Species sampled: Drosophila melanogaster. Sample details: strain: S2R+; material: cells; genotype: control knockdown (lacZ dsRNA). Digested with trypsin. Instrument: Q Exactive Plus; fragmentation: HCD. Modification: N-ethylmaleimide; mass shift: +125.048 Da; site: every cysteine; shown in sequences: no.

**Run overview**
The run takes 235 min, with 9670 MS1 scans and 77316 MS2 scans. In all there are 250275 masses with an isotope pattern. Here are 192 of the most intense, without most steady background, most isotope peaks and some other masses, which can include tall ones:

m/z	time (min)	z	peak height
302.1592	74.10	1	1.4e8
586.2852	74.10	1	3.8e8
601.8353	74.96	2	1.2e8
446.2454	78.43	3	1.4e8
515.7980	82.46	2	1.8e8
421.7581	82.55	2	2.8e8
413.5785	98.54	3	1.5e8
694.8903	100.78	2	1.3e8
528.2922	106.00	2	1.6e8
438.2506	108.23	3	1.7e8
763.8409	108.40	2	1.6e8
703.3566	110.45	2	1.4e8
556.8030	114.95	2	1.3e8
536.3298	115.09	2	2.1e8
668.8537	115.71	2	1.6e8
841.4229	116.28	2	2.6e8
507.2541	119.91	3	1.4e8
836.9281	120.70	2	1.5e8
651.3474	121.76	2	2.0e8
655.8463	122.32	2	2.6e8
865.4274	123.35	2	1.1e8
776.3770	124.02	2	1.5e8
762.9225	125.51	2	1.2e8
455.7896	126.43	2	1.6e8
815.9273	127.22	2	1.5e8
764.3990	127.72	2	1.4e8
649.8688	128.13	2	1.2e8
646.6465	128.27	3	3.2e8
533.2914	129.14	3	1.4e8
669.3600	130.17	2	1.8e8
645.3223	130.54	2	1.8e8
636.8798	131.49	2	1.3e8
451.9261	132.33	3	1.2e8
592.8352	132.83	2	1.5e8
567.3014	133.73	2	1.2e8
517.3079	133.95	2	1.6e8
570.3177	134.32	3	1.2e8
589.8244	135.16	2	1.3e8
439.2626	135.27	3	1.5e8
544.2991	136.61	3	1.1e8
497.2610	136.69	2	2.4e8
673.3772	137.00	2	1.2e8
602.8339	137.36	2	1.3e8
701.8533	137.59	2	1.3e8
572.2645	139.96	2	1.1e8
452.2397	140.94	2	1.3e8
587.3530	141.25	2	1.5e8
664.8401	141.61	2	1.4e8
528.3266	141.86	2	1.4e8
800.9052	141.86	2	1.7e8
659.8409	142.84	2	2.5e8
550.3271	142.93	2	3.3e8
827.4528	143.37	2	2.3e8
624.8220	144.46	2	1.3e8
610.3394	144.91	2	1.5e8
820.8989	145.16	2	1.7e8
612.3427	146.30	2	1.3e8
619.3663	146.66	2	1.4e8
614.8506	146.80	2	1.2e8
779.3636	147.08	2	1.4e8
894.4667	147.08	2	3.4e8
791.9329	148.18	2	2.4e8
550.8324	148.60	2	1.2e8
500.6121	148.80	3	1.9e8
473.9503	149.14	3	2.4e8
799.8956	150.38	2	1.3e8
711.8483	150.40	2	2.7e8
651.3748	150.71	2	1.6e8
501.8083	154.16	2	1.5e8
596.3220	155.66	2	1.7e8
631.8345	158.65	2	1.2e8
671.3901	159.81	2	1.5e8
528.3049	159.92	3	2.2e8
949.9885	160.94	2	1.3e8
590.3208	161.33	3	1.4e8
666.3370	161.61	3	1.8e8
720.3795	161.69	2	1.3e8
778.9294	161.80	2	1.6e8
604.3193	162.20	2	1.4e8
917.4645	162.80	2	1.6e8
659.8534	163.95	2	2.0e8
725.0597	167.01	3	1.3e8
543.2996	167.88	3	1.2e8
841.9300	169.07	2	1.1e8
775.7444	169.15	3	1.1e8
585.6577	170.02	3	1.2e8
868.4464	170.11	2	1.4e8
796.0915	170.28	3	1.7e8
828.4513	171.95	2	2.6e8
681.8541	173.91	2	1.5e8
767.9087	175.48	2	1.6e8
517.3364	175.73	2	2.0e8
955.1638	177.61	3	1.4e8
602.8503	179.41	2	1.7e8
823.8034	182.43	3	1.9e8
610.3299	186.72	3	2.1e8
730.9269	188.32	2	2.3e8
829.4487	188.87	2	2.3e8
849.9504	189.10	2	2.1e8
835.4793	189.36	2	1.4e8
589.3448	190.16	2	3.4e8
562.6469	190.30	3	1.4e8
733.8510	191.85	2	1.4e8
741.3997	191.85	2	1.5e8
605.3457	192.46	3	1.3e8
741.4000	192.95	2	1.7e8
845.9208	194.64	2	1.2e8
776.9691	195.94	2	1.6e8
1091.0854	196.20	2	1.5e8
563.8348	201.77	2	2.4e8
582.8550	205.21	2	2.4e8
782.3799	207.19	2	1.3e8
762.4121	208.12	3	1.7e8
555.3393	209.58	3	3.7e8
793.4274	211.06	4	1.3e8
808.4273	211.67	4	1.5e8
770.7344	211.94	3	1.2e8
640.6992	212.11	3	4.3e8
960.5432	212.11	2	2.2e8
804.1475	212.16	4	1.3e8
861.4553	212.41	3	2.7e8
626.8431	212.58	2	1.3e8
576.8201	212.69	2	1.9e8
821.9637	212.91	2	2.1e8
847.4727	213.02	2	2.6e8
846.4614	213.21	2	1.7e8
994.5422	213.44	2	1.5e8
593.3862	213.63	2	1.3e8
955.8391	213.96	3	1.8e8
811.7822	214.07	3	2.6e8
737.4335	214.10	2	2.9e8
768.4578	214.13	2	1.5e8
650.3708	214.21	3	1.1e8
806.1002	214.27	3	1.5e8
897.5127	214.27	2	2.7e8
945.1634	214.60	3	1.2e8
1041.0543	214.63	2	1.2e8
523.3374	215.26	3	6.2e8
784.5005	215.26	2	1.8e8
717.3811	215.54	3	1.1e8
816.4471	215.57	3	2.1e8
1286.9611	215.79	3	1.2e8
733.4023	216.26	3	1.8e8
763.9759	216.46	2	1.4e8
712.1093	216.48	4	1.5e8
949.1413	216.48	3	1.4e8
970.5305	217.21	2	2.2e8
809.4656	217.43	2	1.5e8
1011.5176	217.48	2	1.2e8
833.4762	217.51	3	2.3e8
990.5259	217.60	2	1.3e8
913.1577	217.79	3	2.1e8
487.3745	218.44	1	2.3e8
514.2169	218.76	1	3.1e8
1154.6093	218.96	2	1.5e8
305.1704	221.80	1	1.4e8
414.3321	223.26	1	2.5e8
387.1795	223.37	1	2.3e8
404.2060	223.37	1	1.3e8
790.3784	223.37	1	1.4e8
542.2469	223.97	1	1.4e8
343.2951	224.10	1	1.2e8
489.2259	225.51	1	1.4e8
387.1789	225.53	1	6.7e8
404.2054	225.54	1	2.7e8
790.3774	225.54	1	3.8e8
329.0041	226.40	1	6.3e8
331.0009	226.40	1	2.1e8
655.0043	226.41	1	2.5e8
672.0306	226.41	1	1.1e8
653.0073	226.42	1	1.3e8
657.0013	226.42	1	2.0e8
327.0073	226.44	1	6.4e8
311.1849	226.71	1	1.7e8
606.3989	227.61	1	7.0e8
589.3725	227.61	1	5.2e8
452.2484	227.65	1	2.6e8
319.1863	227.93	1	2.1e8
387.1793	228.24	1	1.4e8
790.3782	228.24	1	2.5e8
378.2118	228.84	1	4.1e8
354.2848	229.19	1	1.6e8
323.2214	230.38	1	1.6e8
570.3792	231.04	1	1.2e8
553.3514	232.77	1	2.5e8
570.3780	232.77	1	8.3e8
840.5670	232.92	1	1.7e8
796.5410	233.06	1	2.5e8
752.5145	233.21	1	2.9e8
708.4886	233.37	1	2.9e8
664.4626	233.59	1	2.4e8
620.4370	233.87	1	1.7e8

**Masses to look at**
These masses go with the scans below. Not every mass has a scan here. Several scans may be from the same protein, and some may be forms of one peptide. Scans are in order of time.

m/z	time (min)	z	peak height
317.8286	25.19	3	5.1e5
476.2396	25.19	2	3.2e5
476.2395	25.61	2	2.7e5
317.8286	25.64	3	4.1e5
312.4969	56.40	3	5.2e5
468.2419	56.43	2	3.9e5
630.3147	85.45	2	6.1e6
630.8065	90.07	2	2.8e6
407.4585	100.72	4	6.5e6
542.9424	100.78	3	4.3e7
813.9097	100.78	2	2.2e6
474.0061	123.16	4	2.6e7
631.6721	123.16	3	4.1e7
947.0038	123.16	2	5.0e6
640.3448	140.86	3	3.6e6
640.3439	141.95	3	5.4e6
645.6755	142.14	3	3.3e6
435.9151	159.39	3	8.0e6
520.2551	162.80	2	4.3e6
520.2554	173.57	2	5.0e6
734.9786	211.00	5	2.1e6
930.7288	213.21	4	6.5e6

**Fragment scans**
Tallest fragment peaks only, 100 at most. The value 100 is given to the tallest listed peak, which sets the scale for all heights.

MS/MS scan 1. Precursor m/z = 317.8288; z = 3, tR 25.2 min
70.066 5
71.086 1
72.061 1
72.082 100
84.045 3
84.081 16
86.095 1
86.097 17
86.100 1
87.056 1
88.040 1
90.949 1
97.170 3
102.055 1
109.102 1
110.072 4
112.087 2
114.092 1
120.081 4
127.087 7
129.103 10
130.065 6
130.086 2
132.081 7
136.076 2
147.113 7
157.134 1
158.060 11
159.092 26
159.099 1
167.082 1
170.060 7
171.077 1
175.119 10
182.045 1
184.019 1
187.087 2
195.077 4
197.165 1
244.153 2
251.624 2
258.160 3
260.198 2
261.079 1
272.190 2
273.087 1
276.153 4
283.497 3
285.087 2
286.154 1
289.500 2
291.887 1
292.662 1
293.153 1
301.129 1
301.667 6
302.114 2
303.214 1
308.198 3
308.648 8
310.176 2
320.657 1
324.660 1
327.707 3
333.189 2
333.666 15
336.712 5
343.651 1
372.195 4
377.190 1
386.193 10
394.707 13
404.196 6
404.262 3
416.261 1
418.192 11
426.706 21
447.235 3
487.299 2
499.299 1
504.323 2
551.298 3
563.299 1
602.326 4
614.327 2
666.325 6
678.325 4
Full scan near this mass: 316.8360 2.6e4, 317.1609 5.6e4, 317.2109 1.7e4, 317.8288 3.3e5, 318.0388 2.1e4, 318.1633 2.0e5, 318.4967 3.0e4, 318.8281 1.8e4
Best candidate: VWDM(+15.99)TKR
Probability: 99%
Source protein: Coatomer subunit alpha (alphaCOP, Q9W0B8)
Interpreted peaks: 72.082 immonium V; 84.081 immonium K-NH3; 88.040 immonium D; 112.087 immonium R-NH3; 159.092 immonium W; 175.119 y1; 244.153 y4-CH4SO²⁺; 258.160 a2; 276.153 y4²⁺; 286.154 b2; 301.667 y5-CH4SO²⁺; 302.114 int. WD; 303.214 y2; 324.660 y5-H2O²⁺; 333.666 y5²⁺; 394.707 y6-CH4SO²⁺; 404.262 y3; 418.192 y6-NH3²⁺; 426.706 y6²⁺; 487.299 y4-CH4SO; 551.298 y4; 602.326 y5-CH4SO; 666.325 y5

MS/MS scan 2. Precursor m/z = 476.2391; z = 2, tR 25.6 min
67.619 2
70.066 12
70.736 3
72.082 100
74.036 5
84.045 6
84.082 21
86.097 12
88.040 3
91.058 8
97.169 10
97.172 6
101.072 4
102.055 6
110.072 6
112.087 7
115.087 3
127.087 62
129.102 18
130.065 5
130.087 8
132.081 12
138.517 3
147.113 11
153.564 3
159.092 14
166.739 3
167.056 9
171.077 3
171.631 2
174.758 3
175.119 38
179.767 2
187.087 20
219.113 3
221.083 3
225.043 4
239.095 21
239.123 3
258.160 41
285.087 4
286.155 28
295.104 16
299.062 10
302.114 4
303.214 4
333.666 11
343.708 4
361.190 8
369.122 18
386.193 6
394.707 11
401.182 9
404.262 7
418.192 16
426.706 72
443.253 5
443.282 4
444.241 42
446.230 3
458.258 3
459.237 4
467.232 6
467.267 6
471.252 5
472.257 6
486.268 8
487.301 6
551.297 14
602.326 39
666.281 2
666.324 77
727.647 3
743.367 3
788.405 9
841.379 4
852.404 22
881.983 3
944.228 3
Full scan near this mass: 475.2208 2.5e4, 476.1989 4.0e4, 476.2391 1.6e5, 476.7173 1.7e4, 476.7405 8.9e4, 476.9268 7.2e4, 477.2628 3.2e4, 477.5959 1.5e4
The same neutral mass as scan 1, at another charge and at about the same time. Recurring here: scan 1's b2, y1, y2, y3, y4, y5, y5²⁺ and y6²⁺.
Best candidate: VWDM(+15.99)TKR
Probability: 99%
Source protein: Coatomer subunit alpha (alphaCOP, Q9W0B8)
Interpreted peaks: 72.082 immonium V; 84.082 immonium K-NH3; 88.040 immonium D; 112.087 immonium R-NH3; 159.092 immonium W; 175.119 y1; 258.160 a2; 286.155 b2; 302.114 int. WD; 303.214 y2; 333.666 y5²⁺; 394.707 y6-CH4SO²⁺; 401.182 b3; 404.262 y3; 418.192 y6-NH3²⁺; 426.706 y6²⁺; 444.241 parent-CH4SO²⁺; 467.232 parent-H2O²⁺; 487.301 y4-CH4SO; 551.297 y4; 602.326 y5-CH4SO; 666.324 y5; 788.405 y6-CH4SO; 852.404 y6

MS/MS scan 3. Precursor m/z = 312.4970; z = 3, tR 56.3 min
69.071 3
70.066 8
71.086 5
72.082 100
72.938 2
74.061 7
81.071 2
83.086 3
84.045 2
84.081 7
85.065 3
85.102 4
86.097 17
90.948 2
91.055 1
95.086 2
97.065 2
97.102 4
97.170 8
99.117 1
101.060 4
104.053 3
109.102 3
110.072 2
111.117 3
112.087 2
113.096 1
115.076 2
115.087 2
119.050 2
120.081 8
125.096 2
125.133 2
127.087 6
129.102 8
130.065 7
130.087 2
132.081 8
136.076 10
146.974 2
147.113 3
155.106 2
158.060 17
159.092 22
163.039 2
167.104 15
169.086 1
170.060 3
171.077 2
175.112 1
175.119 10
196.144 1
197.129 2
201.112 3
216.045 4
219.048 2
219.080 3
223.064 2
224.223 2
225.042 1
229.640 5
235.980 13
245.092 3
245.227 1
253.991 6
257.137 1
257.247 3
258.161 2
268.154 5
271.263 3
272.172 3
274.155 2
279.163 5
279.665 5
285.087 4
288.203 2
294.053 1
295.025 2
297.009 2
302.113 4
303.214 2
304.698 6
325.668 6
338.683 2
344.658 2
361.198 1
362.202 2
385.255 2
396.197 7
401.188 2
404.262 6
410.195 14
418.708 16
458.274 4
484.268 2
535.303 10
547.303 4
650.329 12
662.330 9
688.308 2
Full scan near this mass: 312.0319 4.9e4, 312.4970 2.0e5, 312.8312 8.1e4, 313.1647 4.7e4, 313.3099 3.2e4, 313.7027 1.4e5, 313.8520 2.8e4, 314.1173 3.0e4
Relative to scan 2, this peptide measures about 15.99 Da lighter. Shared peaks include scan 2's y1, y2 and y3. Shifted by that mass, divided by the ion's charge: scan 2's y4 to 535.303, y5 to 650.329, y5²⁺ to 325.668, y6²⁺ to 418.708.
Best candidate: VWDMTKR
Probability: 99%
Source protein: Coatomer subunit alpha (alphaCOP, Q9W0B8)
Interpreted peaks: 72.082 immonium V; 74.061 immonium T; 84.081 immonium K-NH3; 104.053 immonium M; 112.087 immonium R-NH3; 159.092 immonium W; 175.119 y1; 258.161 a2; 268.154 y4²⁺; 303.214 y2; 325.668 y5²⁺; 404.262 y3; 410.195 y6-NH3²⁺; 418.708 y6²⁺; 535.303 y4; 650.329 y5

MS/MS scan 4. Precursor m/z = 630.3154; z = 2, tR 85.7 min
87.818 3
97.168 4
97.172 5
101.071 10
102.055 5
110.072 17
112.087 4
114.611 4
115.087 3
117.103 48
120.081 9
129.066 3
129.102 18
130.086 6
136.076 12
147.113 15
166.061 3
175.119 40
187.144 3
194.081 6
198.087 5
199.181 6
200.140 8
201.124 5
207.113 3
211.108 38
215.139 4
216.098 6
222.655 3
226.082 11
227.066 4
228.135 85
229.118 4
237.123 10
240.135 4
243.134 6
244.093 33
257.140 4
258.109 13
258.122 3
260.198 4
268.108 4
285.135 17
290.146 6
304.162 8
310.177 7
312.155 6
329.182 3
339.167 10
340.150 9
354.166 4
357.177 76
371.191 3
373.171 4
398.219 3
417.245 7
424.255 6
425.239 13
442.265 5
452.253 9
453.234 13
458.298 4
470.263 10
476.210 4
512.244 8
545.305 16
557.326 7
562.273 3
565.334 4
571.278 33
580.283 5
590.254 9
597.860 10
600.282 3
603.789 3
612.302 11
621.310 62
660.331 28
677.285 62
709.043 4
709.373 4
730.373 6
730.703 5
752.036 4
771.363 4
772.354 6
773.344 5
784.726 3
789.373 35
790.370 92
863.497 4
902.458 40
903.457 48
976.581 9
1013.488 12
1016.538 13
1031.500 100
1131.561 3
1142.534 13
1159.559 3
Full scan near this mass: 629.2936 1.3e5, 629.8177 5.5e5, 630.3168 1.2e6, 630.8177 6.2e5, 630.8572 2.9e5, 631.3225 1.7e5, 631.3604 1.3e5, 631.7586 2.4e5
Best candidate: QDLILSNGEDR
Probability: 99%
Source protein: Coatomer subunit alpha (alphaCOP, Q9W0B8)
Interpreted peaks: 101.071 a1; 102.055 immonium E; 112.087 immonium R-NH3; 175.119 y1; 216.098 a2; 226.082 b2-H2O; 227.066 b2-NH3; 244.093 b2; 290.146 y2; 329.182 a3; 339.167 b3-H2O; 340.150 b3-NH3; 357.177 b3; 442.265 a4; 452.253 b4-H2O; 453.234 b4-NH3; 470.263 b4; 476.210 y4; 565.334 b5-H2O; 590.254 y5; 621.310 parent-H2O²⁺; 677.285 y6; 772.354 y7-H2O; 773.344 y7-NH3; 790.370 y7; 903.457 y8; 1016.538 y9; 1131.561 y10

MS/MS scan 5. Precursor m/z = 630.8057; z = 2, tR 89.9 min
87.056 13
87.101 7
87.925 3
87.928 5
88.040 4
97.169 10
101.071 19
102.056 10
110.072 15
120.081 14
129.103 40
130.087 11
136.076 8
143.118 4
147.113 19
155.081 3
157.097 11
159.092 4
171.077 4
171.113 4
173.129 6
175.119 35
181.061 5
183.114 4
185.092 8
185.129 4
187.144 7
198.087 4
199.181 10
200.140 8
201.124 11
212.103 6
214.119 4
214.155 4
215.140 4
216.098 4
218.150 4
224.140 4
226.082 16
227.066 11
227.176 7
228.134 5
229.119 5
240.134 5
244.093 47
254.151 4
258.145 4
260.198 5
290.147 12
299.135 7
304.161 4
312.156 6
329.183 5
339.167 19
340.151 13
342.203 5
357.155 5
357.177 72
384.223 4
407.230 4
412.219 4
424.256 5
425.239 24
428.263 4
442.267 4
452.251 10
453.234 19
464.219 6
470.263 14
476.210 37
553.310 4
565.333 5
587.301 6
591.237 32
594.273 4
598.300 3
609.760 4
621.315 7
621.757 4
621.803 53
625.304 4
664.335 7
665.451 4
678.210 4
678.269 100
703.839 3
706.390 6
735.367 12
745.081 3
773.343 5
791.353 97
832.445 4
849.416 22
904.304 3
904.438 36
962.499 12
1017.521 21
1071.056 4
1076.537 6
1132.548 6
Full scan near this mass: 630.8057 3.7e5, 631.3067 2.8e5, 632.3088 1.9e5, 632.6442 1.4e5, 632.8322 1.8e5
Compared with scan 4, this peptide measures about 0.98 Da heavier. The peaks in common include that scan's b2, b3, b4, y1, y2 and y4. Moved by the same mass: that scan's y5 to 591.237, y6 to 678.269, y7 to 791.353, y8 to 904.438, y9 to 1017.521.
Best candidate: QDLILSN(+0.98)GEDR
Probability: 99%
Source protein: Coatomer subunit alpha (alphaCOP, Q9W0B8)
Interpreted peaks: 88.040 immonium D; 101.071 a1; 102.056 immonium E; 173.129 int. LS-CO; 175.119 y1; 183.114 int. LS-H2O; 199.181 int. LI-CO; 201.124 int. LS; 216.098 a2; 226.082 b2-H2O; 227.066 b2-NH3; 227.176 int. LI; 229.119 int. DL; 244.093 b2; 290.147 y2; 329.183 a3; 339.167 b3-H2O; 340.151 b3-NH3; 342.203 int. DLI; 357.177 b3; 442.267 a4; 452.251 b4-H2O; 453.234 b4-NH3; 470.263 b4; 476.210 y4; 565.333 b5-H2O; 591.237 y5; 621.803 parent-H2O²⁺; 678.269 y6; 773.343 y7-H2O; 791.353 y7; 904.438 y8; 1017.521 y9; 1132.548 y10

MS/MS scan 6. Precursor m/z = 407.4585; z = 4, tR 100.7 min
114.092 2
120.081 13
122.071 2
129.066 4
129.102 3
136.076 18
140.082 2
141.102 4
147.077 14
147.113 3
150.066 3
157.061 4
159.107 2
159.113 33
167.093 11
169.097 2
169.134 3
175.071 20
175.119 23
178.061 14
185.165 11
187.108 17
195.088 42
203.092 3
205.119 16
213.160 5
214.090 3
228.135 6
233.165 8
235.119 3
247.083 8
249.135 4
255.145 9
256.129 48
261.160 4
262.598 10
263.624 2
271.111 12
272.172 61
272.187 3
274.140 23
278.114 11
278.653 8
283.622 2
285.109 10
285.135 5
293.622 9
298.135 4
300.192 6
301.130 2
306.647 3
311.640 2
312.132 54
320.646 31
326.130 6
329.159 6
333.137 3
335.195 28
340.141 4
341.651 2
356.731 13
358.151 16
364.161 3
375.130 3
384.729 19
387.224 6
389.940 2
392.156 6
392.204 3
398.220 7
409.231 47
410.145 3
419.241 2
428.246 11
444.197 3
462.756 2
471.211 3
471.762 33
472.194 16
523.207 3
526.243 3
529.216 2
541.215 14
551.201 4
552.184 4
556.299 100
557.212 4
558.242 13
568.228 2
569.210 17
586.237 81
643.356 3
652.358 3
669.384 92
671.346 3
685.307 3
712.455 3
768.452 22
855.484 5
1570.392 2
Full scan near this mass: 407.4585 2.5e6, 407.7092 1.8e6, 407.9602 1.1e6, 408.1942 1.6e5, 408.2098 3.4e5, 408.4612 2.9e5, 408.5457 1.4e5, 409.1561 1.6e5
Best candidate: GHYNNVSSVLFHPR
Probability: 99%
Source protein: Coatomer subunit alpha (alphaCOP, Q9W0B8)
Interpreted peaks: 120.081 immonium F; 136.076 immonium Y; 147.077 int. SS-CO; 157.061 int. SS-H2O; 159.113 int. VS-CO; 167.093 a2; 169.097 int. VS-H2O; 175.071 int. SS; 175.119 y1; 185.165 int. VL-CO; 187.108 int. VS; 195.088 b2; 205.119 y3²⁺; 213.160 int. VL; 233.165 int. LF-CO; 235.119 int. HP; 255.145 y2-NH3; 256.129 int. VSS-H2O; 261.160 int. LF; 272.172 y2; 274.140 int. VSS; 278.114 int. YN; 278.653 y4²⁺; 285.109 b5-NH3²⁺; 285.135 int. FH; 293.622 b5²⁺; 300.192 int. SVL; 301.130 int. HY; 335.195 y5²⁺; 340.141 b3-H2O; 358.151 b3; 384.729 y6²⁺; 387.224 int. SSVL; 392.156 int. YNN; 392.204 y3-NH3; 398.220 int. LFH; 409.231 y3; 419.241 y7-H2O²⁺; 428.246 y7²⁺; 444.197 a4; 462.756 y8-H2O²⁺; 471.211 b9-NH3²⁺; 471.762 y8²⁺; 472.194 b4; 529.216 int. HYNN; 556.299 y4; 558.242 a5; 568.228 b5-H2O; 569.210 b5-NH3; 586.237 b5; 652.358 y5-NH3; 669.384 y5; 685.307 b6; 768.452 y6; 855.484 y7

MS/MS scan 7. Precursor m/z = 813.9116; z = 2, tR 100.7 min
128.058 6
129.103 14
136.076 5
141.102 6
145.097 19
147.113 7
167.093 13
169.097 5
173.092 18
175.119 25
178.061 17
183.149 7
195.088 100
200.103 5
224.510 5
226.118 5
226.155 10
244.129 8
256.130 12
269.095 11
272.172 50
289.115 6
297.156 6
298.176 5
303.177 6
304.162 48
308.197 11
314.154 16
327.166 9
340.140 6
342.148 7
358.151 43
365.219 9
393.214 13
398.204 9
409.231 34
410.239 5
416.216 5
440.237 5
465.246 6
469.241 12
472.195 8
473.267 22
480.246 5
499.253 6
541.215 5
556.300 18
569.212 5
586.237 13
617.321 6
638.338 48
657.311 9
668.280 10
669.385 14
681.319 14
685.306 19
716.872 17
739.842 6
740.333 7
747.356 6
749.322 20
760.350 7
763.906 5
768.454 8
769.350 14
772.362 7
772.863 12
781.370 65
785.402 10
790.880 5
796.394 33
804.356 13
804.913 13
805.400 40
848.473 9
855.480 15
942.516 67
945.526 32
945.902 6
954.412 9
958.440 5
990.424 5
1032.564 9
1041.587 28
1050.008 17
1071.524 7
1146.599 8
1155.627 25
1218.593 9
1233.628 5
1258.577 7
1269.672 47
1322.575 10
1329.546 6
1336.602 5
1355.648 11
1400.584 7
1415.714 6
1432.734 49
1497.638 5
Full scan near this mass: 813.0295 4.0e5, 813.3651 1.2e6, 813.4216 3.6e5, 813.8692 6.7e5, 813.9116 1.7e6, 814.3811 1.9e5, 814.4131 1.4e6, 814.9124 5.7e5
Same neutral mass as scan 6, at another charge and at about the same time. The peaks in common include scan 6's b6, y1, y2, y3, y4, y5, y6 and y7.
Best candidate: GHYNNVSSVLFHPR
Probability: 99%
Source protein: Coatomer subunit alpha (alphaCOP, Q9W0B8)
Interpreted peaks: 136.076 immonium Y; 167.093 a2; 175.119 y1; 195.088 b2; 272.172 y2; 340.140 b3-H2O; 358.151 b3; 409.231 y3; 472.195 b4; 556.300 y4; 569.212 b5-NH3; 586.237 b5; 657.311 a6; 668.280 b6-NH3; 669.385 y5; 685.306 b6; 716.872 y12²⁺; 768.454 y6; 785.402 y13²⁺; 804.913 parent-H2O²⁺; 805.400 parent-NH3²⁺; 855.480 y7; 942.516 y8; 958.440 b9; 1041.587 y9; 1071.524 b10; 1155.627 y10; 1218.593 b11; 1269.672 y11; 1355.648 b12; 1415.714 y12-NH3; 1432.734 y12

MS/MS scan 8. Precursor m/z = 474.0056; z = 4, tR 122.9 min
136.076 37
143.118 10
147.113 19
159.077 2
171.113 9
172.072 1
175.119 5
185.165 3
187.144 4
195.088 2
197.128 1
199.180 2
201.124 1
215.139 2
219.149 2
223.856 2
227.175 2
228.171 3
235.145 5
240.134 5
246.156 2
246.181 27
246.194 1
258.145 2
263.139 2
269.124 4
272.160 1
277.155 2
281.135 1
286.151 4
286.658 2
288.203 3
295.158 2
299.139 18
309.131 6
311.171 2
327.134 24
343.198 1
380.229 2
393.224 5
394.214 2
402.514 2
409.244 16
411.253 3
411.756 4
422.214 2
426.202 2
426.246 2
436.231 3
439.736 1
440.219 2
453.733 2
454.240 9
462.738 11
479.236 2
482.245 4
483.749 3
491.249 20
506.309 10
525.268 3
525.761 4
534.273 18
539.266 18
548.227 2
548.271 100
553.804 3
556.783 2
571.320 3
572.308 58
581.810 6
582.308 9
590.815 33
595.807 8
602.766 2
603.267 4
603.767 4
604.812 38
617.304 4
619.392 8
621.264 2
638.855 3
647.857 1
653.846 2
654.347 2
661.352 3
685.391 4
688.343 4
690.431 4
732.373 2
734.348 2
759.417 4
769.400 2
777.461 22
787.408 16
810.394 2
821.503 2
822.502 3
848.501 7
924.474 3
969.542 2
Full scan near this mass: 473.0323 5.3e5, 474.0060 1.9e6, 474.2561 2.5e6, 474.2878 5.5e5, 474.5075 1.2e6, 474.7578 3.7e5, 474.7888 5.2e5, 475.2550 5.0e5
Best candidate: ERPAYAVHGNILYYVK
Probability: 99%
Source protein: Coatomer subunit alpha (alphaCOP, Q9W0B8)
Interpreted peaks: 136.076 immonium Y; 143.118 int. AV-CO; 147.113 y1; 171.113 int. AV; 172.072 int. GN; 195.088 int. HG; 199.180 int. IL-CO; 227.175 int. IL; 228.171 y2-H2O; 235.145 int. YV-CO; 246.181 y2; 263.139 int. YV; 269.124 b2-NH3; 277.155 int. LY; 286.151 b2; 286.658 y4²⁺; 299.139 int. YY-CO; 309.131 int. HGN; 327.134 int. YY; 343.198 y5²⁺; 409.244 y3; 422.214 int. HGNI; 426.202 int. YYV; 426.246 a4; 436.231 b4-H2O; 440.219 int. LYY; 453.733 b8-H2O²⁺; 454.240 b4; 462.738 b8²⁺; 482.245 b9-H2O²⁺; 491.249 b9²⁺; 539.266 b10-H2O²⁺; 548.271 b10²⁺; 553.804 y9²⁺; 572.308 y4; 595.807 b11-H2O²⁺; 604.812 b11²⁺; 617.304 b5; 638.855 y11²⁺; 661.352 b12²⁺; 685.391 y5; 688.343 b6; 759.417 a7; 769.400 b7-H2O; 787.408 b7; 924.474 b8; 969.542 y8

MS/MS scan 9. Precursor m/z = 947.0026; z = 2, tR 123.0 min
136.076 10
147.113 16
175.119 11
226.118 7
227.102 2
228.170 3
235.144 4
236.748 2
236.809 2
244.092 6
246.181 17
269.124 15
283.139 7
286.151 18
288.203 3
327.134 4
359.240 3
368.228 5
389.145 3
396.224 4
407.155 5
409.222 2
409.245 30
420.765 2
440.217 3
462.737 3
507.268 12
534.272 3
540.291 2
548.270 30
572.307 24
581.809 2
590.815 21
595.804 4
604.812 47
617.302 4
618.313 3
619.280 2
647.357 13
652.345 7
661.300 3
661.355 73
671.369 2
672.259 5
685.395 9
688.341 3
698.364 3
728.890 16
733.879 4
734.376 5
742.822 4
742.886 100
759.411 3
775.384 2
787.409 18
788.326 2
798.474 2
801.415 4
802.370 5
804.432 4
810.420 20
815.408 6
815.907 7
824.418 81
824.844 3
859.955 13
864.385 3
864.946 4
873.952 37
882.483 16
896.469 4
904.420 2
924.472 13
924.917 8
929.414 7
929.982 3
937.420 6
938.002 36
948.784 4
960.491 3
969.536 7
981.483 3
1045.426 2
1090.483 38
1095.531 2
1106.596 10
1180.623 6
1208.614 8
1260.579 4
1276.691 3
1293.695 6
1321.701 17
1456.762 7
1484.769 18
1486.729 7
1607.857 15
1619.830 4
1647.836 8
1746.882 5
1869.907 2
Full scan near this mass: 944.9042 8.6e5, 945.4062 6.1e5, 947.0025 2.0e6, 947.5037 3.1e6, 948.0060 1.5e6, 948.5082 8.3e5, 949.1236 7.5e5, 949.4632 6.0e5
Same neutral mass as scan 8, at another charge and at about the same time. The peaks in common include scan 8's b11²⁺, b12²⁺, y1, y2, y3, y4, y5 and y8.
Best candidate: ERPAYAVHGNILYYVK
Probability: 99%
Source protein: Coatomer subunit alpha (alphaCOP, Q9W0B8)
Interpreted peaks: 136.076 immonium Y; 147.113 y1; 228.170 y2-H2O; 246.181 y2; 269.124 b2-NH3; 286.151 b2; 327.134 int. YY; 409.245 y3; 440.217 int. LYY; 462.737 b8²⁺; 548.270 b10²⁺; 572.307 y4; 595.804 b11-H2O²⁺; 604.812 b11²⁺; 617.302 b5; 652.345 b12-H2O²⁺; 661.355 b12²⁺; 685.395 y5; 688.341 b6; 733.879 b13-H2O²⁺; 734.376 b13-NH3²⁺; 742.886 b13²⁺; 759.411 a7; 787.409 b7; 798.474 y6; 804.432 y14²⁺; 815.408 b14-H2O²⁺; 815.907 b14-NH3²⁺; 824.418 b14²⁺; 864.946 b15-H2O²⁺; 873.952 b15²⁺; 882.483 y15²⁺; 896.469 a8; 924.472 b8; 938.002 parent-H2O²⁺; 969.536 y8; 981.483 b9; 1095.531 b10; 1106.596 y9; 1180.623 a11; 1208.614 b11; 1321.701 b12; 1456.762 a13; 1484.769 b13; 1607.857 y14; 1619.830 a14; 1647.836 b14; 1746.882 b15

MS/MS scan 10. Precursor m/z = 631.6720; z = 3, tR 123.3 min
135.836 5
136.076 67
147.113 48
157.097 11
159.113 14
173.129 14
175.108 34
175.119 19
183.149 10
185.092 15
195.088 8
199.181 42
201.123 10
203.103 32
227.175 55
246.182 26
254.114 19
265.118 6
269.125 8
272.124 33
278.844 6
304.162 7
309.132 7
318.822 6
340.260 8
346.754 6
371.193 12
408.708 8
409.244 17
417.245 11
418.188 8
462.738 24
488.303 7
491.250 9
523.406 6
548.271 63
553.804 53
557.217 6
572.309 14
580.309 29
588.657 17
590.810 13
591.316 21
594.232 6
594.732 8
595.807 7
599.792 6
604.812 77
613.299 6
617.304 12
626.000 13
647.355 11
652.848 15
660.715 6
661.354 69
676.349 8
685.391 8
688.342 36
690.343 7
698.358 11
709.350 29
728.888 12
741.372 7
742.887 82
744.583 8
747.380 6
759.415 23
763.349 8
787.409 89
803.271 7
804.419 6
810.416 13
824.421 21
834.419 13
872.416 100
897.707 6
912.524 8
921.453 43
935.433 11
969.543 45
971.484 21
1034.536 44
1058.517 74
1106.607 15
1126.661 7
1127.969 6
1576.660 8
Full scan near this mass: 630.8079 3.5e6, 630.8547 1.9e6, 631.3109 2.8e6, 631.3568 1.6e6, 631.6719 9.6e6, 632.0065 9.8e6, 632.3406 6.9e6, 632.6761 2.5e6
Same neutral mass as scan 8, in a different charge state and at about the same time. Recurring here: that scan's b12²⁺, y1, y2, y3, y4, y5, y8 and y9²⁺.
Best candidate: ERPAYAVHGNILYYVK
Probability: 99%
Source protein: Coatomer subunit alpha (alphaCOP, Q9W0B8)
Interpreted peaks: 136.076 immonium Y; 147.113 y1; 195.088 int. HG; 199.181 int. IL-CO; 227.175 int. IL; 246.182 y2; 269.125 b2-NH3; 309.132 int. HGN; 409.244 y3; 462.738 b8²⁺; 491.250 b9²⁺; 548.271 b10²⁺; 553.804 y9²⁺; 572.309 y4; 588.657 y15³⁺; 595.807 b11-H2O²⁺; 604.812 b11²⁺; 617.304 b5; 626.000 parent-NH3³⁺; 652.848 b12-NH3²⁺; 661.354 b12²⁺; 685.391 y5; 688.342 b6; 742.887 b13²⁺; 759.415 a7; 787.409 b7; 824.421 b14²⁺; 912.524 y7; 969.543 y8; 1106.607 y9

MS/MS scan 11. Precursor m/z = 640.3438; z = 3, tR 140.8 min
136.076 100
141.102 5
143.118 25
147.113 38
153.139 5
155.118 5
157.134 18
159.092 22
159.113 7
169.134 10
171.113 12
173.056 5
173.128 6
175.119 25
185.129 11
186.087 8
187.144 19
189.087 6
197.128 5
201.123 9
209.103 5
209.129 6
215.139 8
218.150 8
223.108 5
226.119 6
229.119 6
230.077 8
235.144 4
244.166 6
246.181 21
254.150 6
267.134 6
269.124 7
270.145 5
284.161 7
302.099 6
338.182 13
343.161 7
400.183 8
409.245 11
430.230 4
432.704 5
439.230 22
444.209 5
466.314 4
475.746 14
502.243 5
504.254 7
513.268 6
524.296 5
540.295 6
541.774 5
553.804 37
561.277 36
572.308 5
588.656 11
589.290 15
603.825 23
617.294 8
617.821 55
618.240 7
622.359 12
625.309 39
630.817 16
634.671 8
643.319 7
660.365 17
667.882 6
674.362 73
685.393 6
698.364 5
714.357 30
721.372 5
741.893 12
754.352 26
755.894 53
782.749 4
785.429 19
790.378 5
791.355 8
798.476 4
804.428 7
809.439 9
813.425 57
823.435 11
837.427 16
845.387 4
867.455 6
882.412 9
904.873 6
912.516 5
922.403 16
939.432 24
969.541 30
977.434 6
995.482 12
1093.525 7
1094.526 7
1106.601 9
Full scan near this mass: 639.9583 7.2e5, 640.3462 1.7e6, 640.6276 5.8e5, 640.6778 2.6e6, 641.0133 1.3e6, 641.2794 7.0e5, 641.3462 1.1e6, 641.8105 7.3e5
Best candidate: none found

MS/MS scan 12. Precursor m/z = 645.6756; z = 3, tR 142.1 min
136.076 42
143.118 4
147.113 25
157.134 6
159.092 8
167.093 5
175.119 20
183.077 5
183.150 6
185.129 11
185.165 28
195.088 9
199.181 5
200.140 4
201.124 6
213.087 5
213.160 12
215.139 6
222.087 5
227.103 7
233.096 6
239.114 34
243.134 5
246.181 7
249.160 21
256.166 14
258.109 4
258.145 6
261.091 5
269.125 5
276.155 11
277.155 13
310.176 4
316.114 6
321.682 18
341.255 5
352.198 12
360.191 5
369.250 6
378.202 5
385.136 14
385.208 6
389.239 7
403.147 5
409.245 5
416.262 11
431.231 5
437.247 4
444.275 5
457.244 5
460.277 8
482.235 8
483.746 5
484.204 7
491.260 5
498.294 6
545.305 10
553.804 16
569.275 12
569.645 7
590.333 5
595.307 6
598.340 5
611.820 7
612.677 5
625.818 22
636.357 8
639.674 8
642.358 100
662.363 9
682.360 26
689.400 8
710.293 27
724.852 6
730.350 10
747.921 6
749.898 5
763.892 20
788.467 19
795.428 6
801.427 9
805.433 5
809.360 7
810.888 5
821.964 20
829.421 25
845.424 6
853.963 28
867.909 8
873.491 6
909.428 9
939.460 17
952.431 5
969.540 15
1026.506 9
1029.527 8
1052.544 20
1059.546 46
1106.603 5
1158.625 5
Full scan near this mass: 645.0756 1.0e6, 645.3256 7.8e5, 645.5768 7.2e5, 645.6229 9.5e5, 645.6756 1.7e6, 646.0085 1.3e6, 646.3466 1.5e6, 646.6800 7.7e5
Best candidate: no peptide assigned

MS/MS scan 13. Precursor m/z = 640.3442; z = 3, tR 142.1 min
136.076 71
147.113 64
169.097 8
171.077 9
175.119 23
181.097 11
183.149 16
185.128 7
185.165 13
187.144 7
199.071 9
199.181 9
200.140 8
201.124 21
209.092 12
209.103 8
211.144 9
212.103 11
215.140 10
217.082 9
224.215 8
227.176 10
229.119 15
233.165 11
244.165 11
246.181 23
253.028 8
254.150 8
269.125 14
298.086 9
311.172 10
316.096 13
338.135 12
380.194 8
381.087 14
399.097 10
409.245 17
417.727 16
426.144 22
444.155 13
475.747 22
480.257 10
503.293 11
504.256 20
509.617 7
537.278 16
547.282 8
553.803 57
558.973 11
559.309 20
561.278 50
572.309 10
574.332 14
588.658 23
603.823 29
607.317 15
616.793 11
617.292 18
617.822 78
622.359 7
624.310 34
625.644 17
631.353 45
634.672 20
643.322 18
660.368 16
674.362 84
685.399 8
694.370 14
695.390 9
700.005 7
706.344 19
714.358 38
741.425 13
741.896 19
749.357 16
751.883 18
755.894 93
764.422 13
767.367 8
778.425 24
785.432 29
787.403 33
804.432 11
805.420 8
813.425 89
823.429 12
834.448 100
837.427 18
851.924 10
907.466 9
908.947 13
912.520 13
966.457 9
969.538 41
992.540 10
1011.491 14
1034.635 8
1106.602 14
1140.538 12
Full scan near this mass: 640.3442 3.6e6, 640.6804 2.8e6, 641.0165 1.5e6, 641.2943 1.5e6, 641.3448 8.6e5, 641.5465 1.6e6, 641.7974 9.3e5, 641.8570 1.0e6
Best candidate: no peptide assigned

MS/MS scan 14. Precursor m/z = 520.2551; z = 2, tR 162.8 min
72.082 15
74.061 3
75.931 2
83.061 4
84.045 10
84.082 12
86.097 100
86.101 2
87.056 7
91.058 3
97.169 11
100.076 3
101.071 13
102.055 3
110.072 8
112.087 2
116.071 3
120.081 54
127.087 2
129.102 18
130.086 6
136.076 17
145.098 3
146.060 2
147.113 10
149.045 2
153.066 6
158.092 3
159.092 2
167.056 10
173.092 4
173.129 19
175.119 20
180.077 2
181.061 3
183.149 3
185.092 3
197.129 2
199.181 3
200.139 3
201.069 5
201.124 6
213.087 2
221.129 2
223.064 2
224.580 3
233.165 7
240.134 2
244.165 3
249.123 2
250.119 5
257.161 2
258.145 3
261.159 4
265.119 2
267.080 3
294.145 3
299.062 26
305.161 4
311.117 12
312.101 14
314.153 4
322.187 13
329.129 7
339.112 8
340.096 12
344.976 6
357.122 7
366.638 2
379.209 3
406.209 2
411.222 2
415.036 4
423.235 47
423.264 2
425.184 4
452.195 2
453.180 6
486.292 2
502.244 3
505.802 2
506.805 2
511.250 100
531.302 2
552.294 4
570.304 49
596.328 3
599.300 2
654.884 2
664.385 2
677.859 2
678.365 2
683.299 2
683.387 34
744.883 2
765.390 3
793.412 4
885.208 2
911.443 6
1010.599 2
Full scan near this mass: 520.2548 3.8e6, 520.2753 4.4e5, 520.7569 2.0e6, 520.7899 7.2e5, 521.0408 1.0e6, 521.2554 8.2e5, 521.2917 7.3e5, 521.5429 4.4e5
Best candidate: QCLFTFR
Probability: 99%
Source protein: Coatomer subunit alpha (alphaCOP, Q9W0B8)
Interpreted peaks: 74.061 immonium T; 84.045 immonium Q-NH3; 86.097 immonium L/I; 101.071 a1; 112.087 immonium R-NH3; 120.081 immonium F; 158.092 y1-NH3; 175.119 y1; 221.129 int. FT-CO; 233.165 int. LF-CO; 249.123 int. FT; 261.159 int. LF; 305.161 y2-NH3; 322.187 y2; 329.129 a2; 339.112 b2-H2O; 340.096 b2-NH3; 357.122 b2; 406.209 y3-NH3; 423.235 y3; 452.195 b3-H2O; 453.180 b3-NH3; 511.250 parent-H2O²⁺; 552.294 y4-H2O; 570.304 y4; 683.387 y5; 911.443 y6

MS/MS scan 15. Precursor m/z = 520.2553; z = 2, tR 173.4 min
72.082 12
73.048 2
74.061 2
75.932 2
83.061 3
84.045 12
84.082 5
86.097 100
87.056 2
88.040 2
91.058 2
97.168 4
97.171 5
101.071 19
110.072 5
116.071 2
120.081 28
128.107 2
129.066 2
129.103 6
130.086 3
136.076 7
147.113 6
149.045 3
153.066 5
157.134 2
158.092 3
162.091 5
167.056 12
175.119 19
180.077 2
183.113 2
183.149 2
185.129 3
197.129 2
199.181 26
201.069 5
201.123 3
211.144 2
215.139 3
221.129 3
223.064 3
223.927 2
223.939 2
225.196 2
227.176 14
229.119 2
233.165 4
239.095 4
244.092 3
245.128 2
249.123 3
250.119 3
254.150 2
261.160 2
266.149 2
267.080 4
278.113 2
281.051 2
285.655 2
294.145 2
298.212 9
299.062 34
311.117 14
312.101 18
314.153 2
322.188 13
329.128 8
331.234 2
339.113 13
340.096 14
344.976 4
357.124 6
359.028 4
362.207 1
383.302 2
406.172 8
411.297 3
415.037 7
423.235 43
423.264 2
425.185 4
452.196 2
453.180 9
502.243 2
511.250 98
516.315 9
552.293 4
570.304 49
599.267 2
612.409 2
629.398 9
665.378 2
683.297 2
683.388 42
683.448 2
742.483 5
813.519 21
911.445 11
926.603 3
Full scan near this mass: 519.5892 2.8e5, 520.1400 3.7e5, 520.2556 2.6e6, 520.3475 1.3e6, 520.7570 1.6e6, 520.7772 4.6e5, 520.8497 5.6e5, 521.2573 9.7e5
Same precursor as scan 14, but 11 min later. The peaks in common include scan 14's b2, y1, y2, y3, y4, y5 and y6.
Best candidate: QCLFTFR
Probability: 99%
Source protein: Coatomer subunit alpha (alphaCOP, Q9W0B8)
Interpreted peaks: 74.061 immonium T; 84.045 immonium Q-NH3; 86.097 immonium L/I; 101.071 a1; 120.081 immonium F; 158.092 y1-NH3; 175.119 y1; 221.129 int. FT-CO; 233.165 int. LF-CO; 249.123 int. FT; 261.160 int. LF; 285.655 y4²⁺; 322.188 y2; 329.128 a2; 339.113 b2-H2O; 340.096 b2-NH3; 357.124 b2; 362.207 int. LFT; 423.235 y3; 452.196 b3-H2O; 453.180 b3-NH3; 511.250 parent-H2O²⁺; 552.293 y4-H2O; 570.304 y4; 599.267 b4-H2O; 665.378 y5-H2O; 683.388 y5; 911.445 y6
Probably co-isolated: LLALLGQALK, 2+, precursor 520.35. Ions: 147.113 y1; 227.176 b2; 298.212 b3; 331.234 y3; 411.297 b4; 516.315 y5; 629.398 y6; 742.483 y7; 813.519 y8; 926.603 y9

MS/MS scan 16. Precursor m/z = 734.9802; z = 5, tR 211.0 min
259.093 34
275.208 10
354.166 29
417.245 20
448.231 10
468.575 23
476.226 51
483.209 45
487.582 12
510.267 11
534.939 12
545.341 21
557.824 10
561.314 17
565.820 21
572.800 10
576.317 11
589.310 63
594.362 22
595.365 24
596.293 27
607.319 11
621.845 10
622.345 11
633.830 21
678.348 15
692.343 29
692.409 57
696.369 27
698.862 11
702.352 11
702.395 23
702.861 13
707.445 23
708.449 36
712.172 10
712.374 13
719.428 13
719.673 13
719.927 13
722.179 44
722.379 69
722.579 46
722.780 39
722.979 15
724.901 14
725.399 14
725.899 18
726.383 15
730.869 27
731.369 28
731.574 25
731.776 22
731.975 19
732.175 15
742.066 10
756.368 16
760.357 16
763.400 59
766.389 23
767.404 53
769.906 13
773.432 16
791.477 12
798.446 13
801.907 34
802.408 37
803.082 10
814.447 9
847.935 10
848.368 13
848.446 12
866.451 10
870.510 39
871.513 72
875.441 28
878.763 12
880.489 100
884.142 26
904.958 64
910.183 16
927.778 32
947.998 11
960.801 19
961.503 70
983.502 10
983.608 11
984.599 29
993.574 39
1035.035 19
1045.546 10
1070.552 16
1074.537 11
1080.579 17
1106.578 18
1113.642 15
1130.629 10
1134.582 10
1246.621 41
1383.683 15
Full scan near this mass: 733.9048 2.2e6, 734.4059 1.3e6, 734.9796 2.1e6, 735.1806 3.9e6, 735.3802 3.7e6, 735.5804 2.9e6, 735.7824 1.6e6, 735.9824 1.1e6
Best candidate: DNERFWILTAHPTLNLFAAGHDGGM(+15.99)VVFKLER
Probability: 99%
Source protein: Coatomer subunit alpha (alphaCOP, Q9W0B8)
Interpreted peaks: 417.245 y3; 468.575 y12³⁺; 487.582 y13³⁺; 534.939 y15³⁺; 545.341 y4; 576.317 y10²⁺; 633.830 y11²⁺; 692.343 b11²⁺; 692.409 y5; 702.352 y12²⁺; 722.179 parent-CH4SO⁵⁺; 722.379 parent-CH4SO⁵⁺+i; 722.579 parent-CH4SO⁵⁺+2i; 722.780 parent-CH4SO⁵⁺+3i; 730.869 y13²⁺; 731.369 parent-H2O⁵⁺; 731.574 parent-NH3⁵⁺; 731.776 parent-NH3⁵⁺+i; 731.975 parent-NH3⁵⁺+2i; 732.175 parent-NH3⁵⁺+3i; 763.400 y21³⁺; 766.389 y14²⁺; 769.906 y15-CH4SO²⁺; 791.477 y6; 801.907 y15²⁺; 802.408 b21³⁺; 847.935 b14²⁺; 848.368 b6; 866.451 y24³⁺; 875.441 y16²⁺; 878.763 b24³⁺; 904.958 b15²⁺; 927.778 b25³⁺; 960.801 b26³⁺; 961.503 b16²⁺; 1035.035 b17²⁺; 1045.546 y19²⁺; 1070.552 b18²⁺; 1074.537 b8; 1134.582 b20²⁺; 1246.621 b10; 1383.683 b11

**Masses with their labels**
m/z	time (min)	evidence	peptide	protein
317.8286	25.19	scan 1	VWDM(+15.99)TKR	alphaCOP
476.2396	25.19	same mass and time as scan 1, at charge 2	VWDM(+15.99)TKR	alphaCOP
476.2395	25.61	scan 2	VWDM(+15.99)TKR	alphaCOP
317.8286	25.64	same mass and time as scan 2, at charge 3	VWDM(+15.99)TKR	alphaCOP
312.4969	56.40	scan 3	VWDMTKR	alphaCOP
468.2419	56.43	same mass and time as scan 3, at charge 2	VWDMTKR	alphaCOP
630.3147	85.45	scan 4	QDLILSNGEDR	alphaCOP
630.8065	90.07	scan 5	QDLILSN(+0.98)GEDR	alphaCOP
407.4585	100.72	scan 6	GHYNNVSSVLFHPR	alphaCOP
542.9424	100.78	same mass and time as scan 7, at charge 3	GHYNNVSSVLFHPR	alphaCOP
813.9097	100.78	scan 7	GHYNNVSSVLFHPR	alphaCOP
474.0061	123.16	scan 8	ERPAYAVHGNILYYVK	alphaCOP
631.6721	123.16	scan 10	ERPAYAVHGNILYYVK	alphaCOP
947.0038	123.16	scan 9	ERPAYAVHGNILYYVK	alphaCOP
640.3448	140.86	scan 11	unknown	-
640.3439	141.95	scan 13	unknown	-
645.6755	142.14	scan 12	unknown	-
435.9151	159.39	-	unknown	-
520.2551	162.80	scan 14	QCLFTFR	alphaCOP
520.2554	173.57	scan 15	QCLFTFR	alphaCOP
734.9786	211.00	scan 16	DNERFWILTAHPTLNLFAAGHDGGM(+15.99)VVFKLER	alphaCOP
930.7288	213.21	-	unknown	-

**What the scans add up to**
- Scans 1, 2, 3, 4, 5, 6, 7, 8, 9, 10, 14, 15 and 16: 6 peptides of Coatomer subunit alpha (alphaCOP, Q9W0B8). These scans cover residues 250-274, 278-291 and 293-340 of its 1234 residues.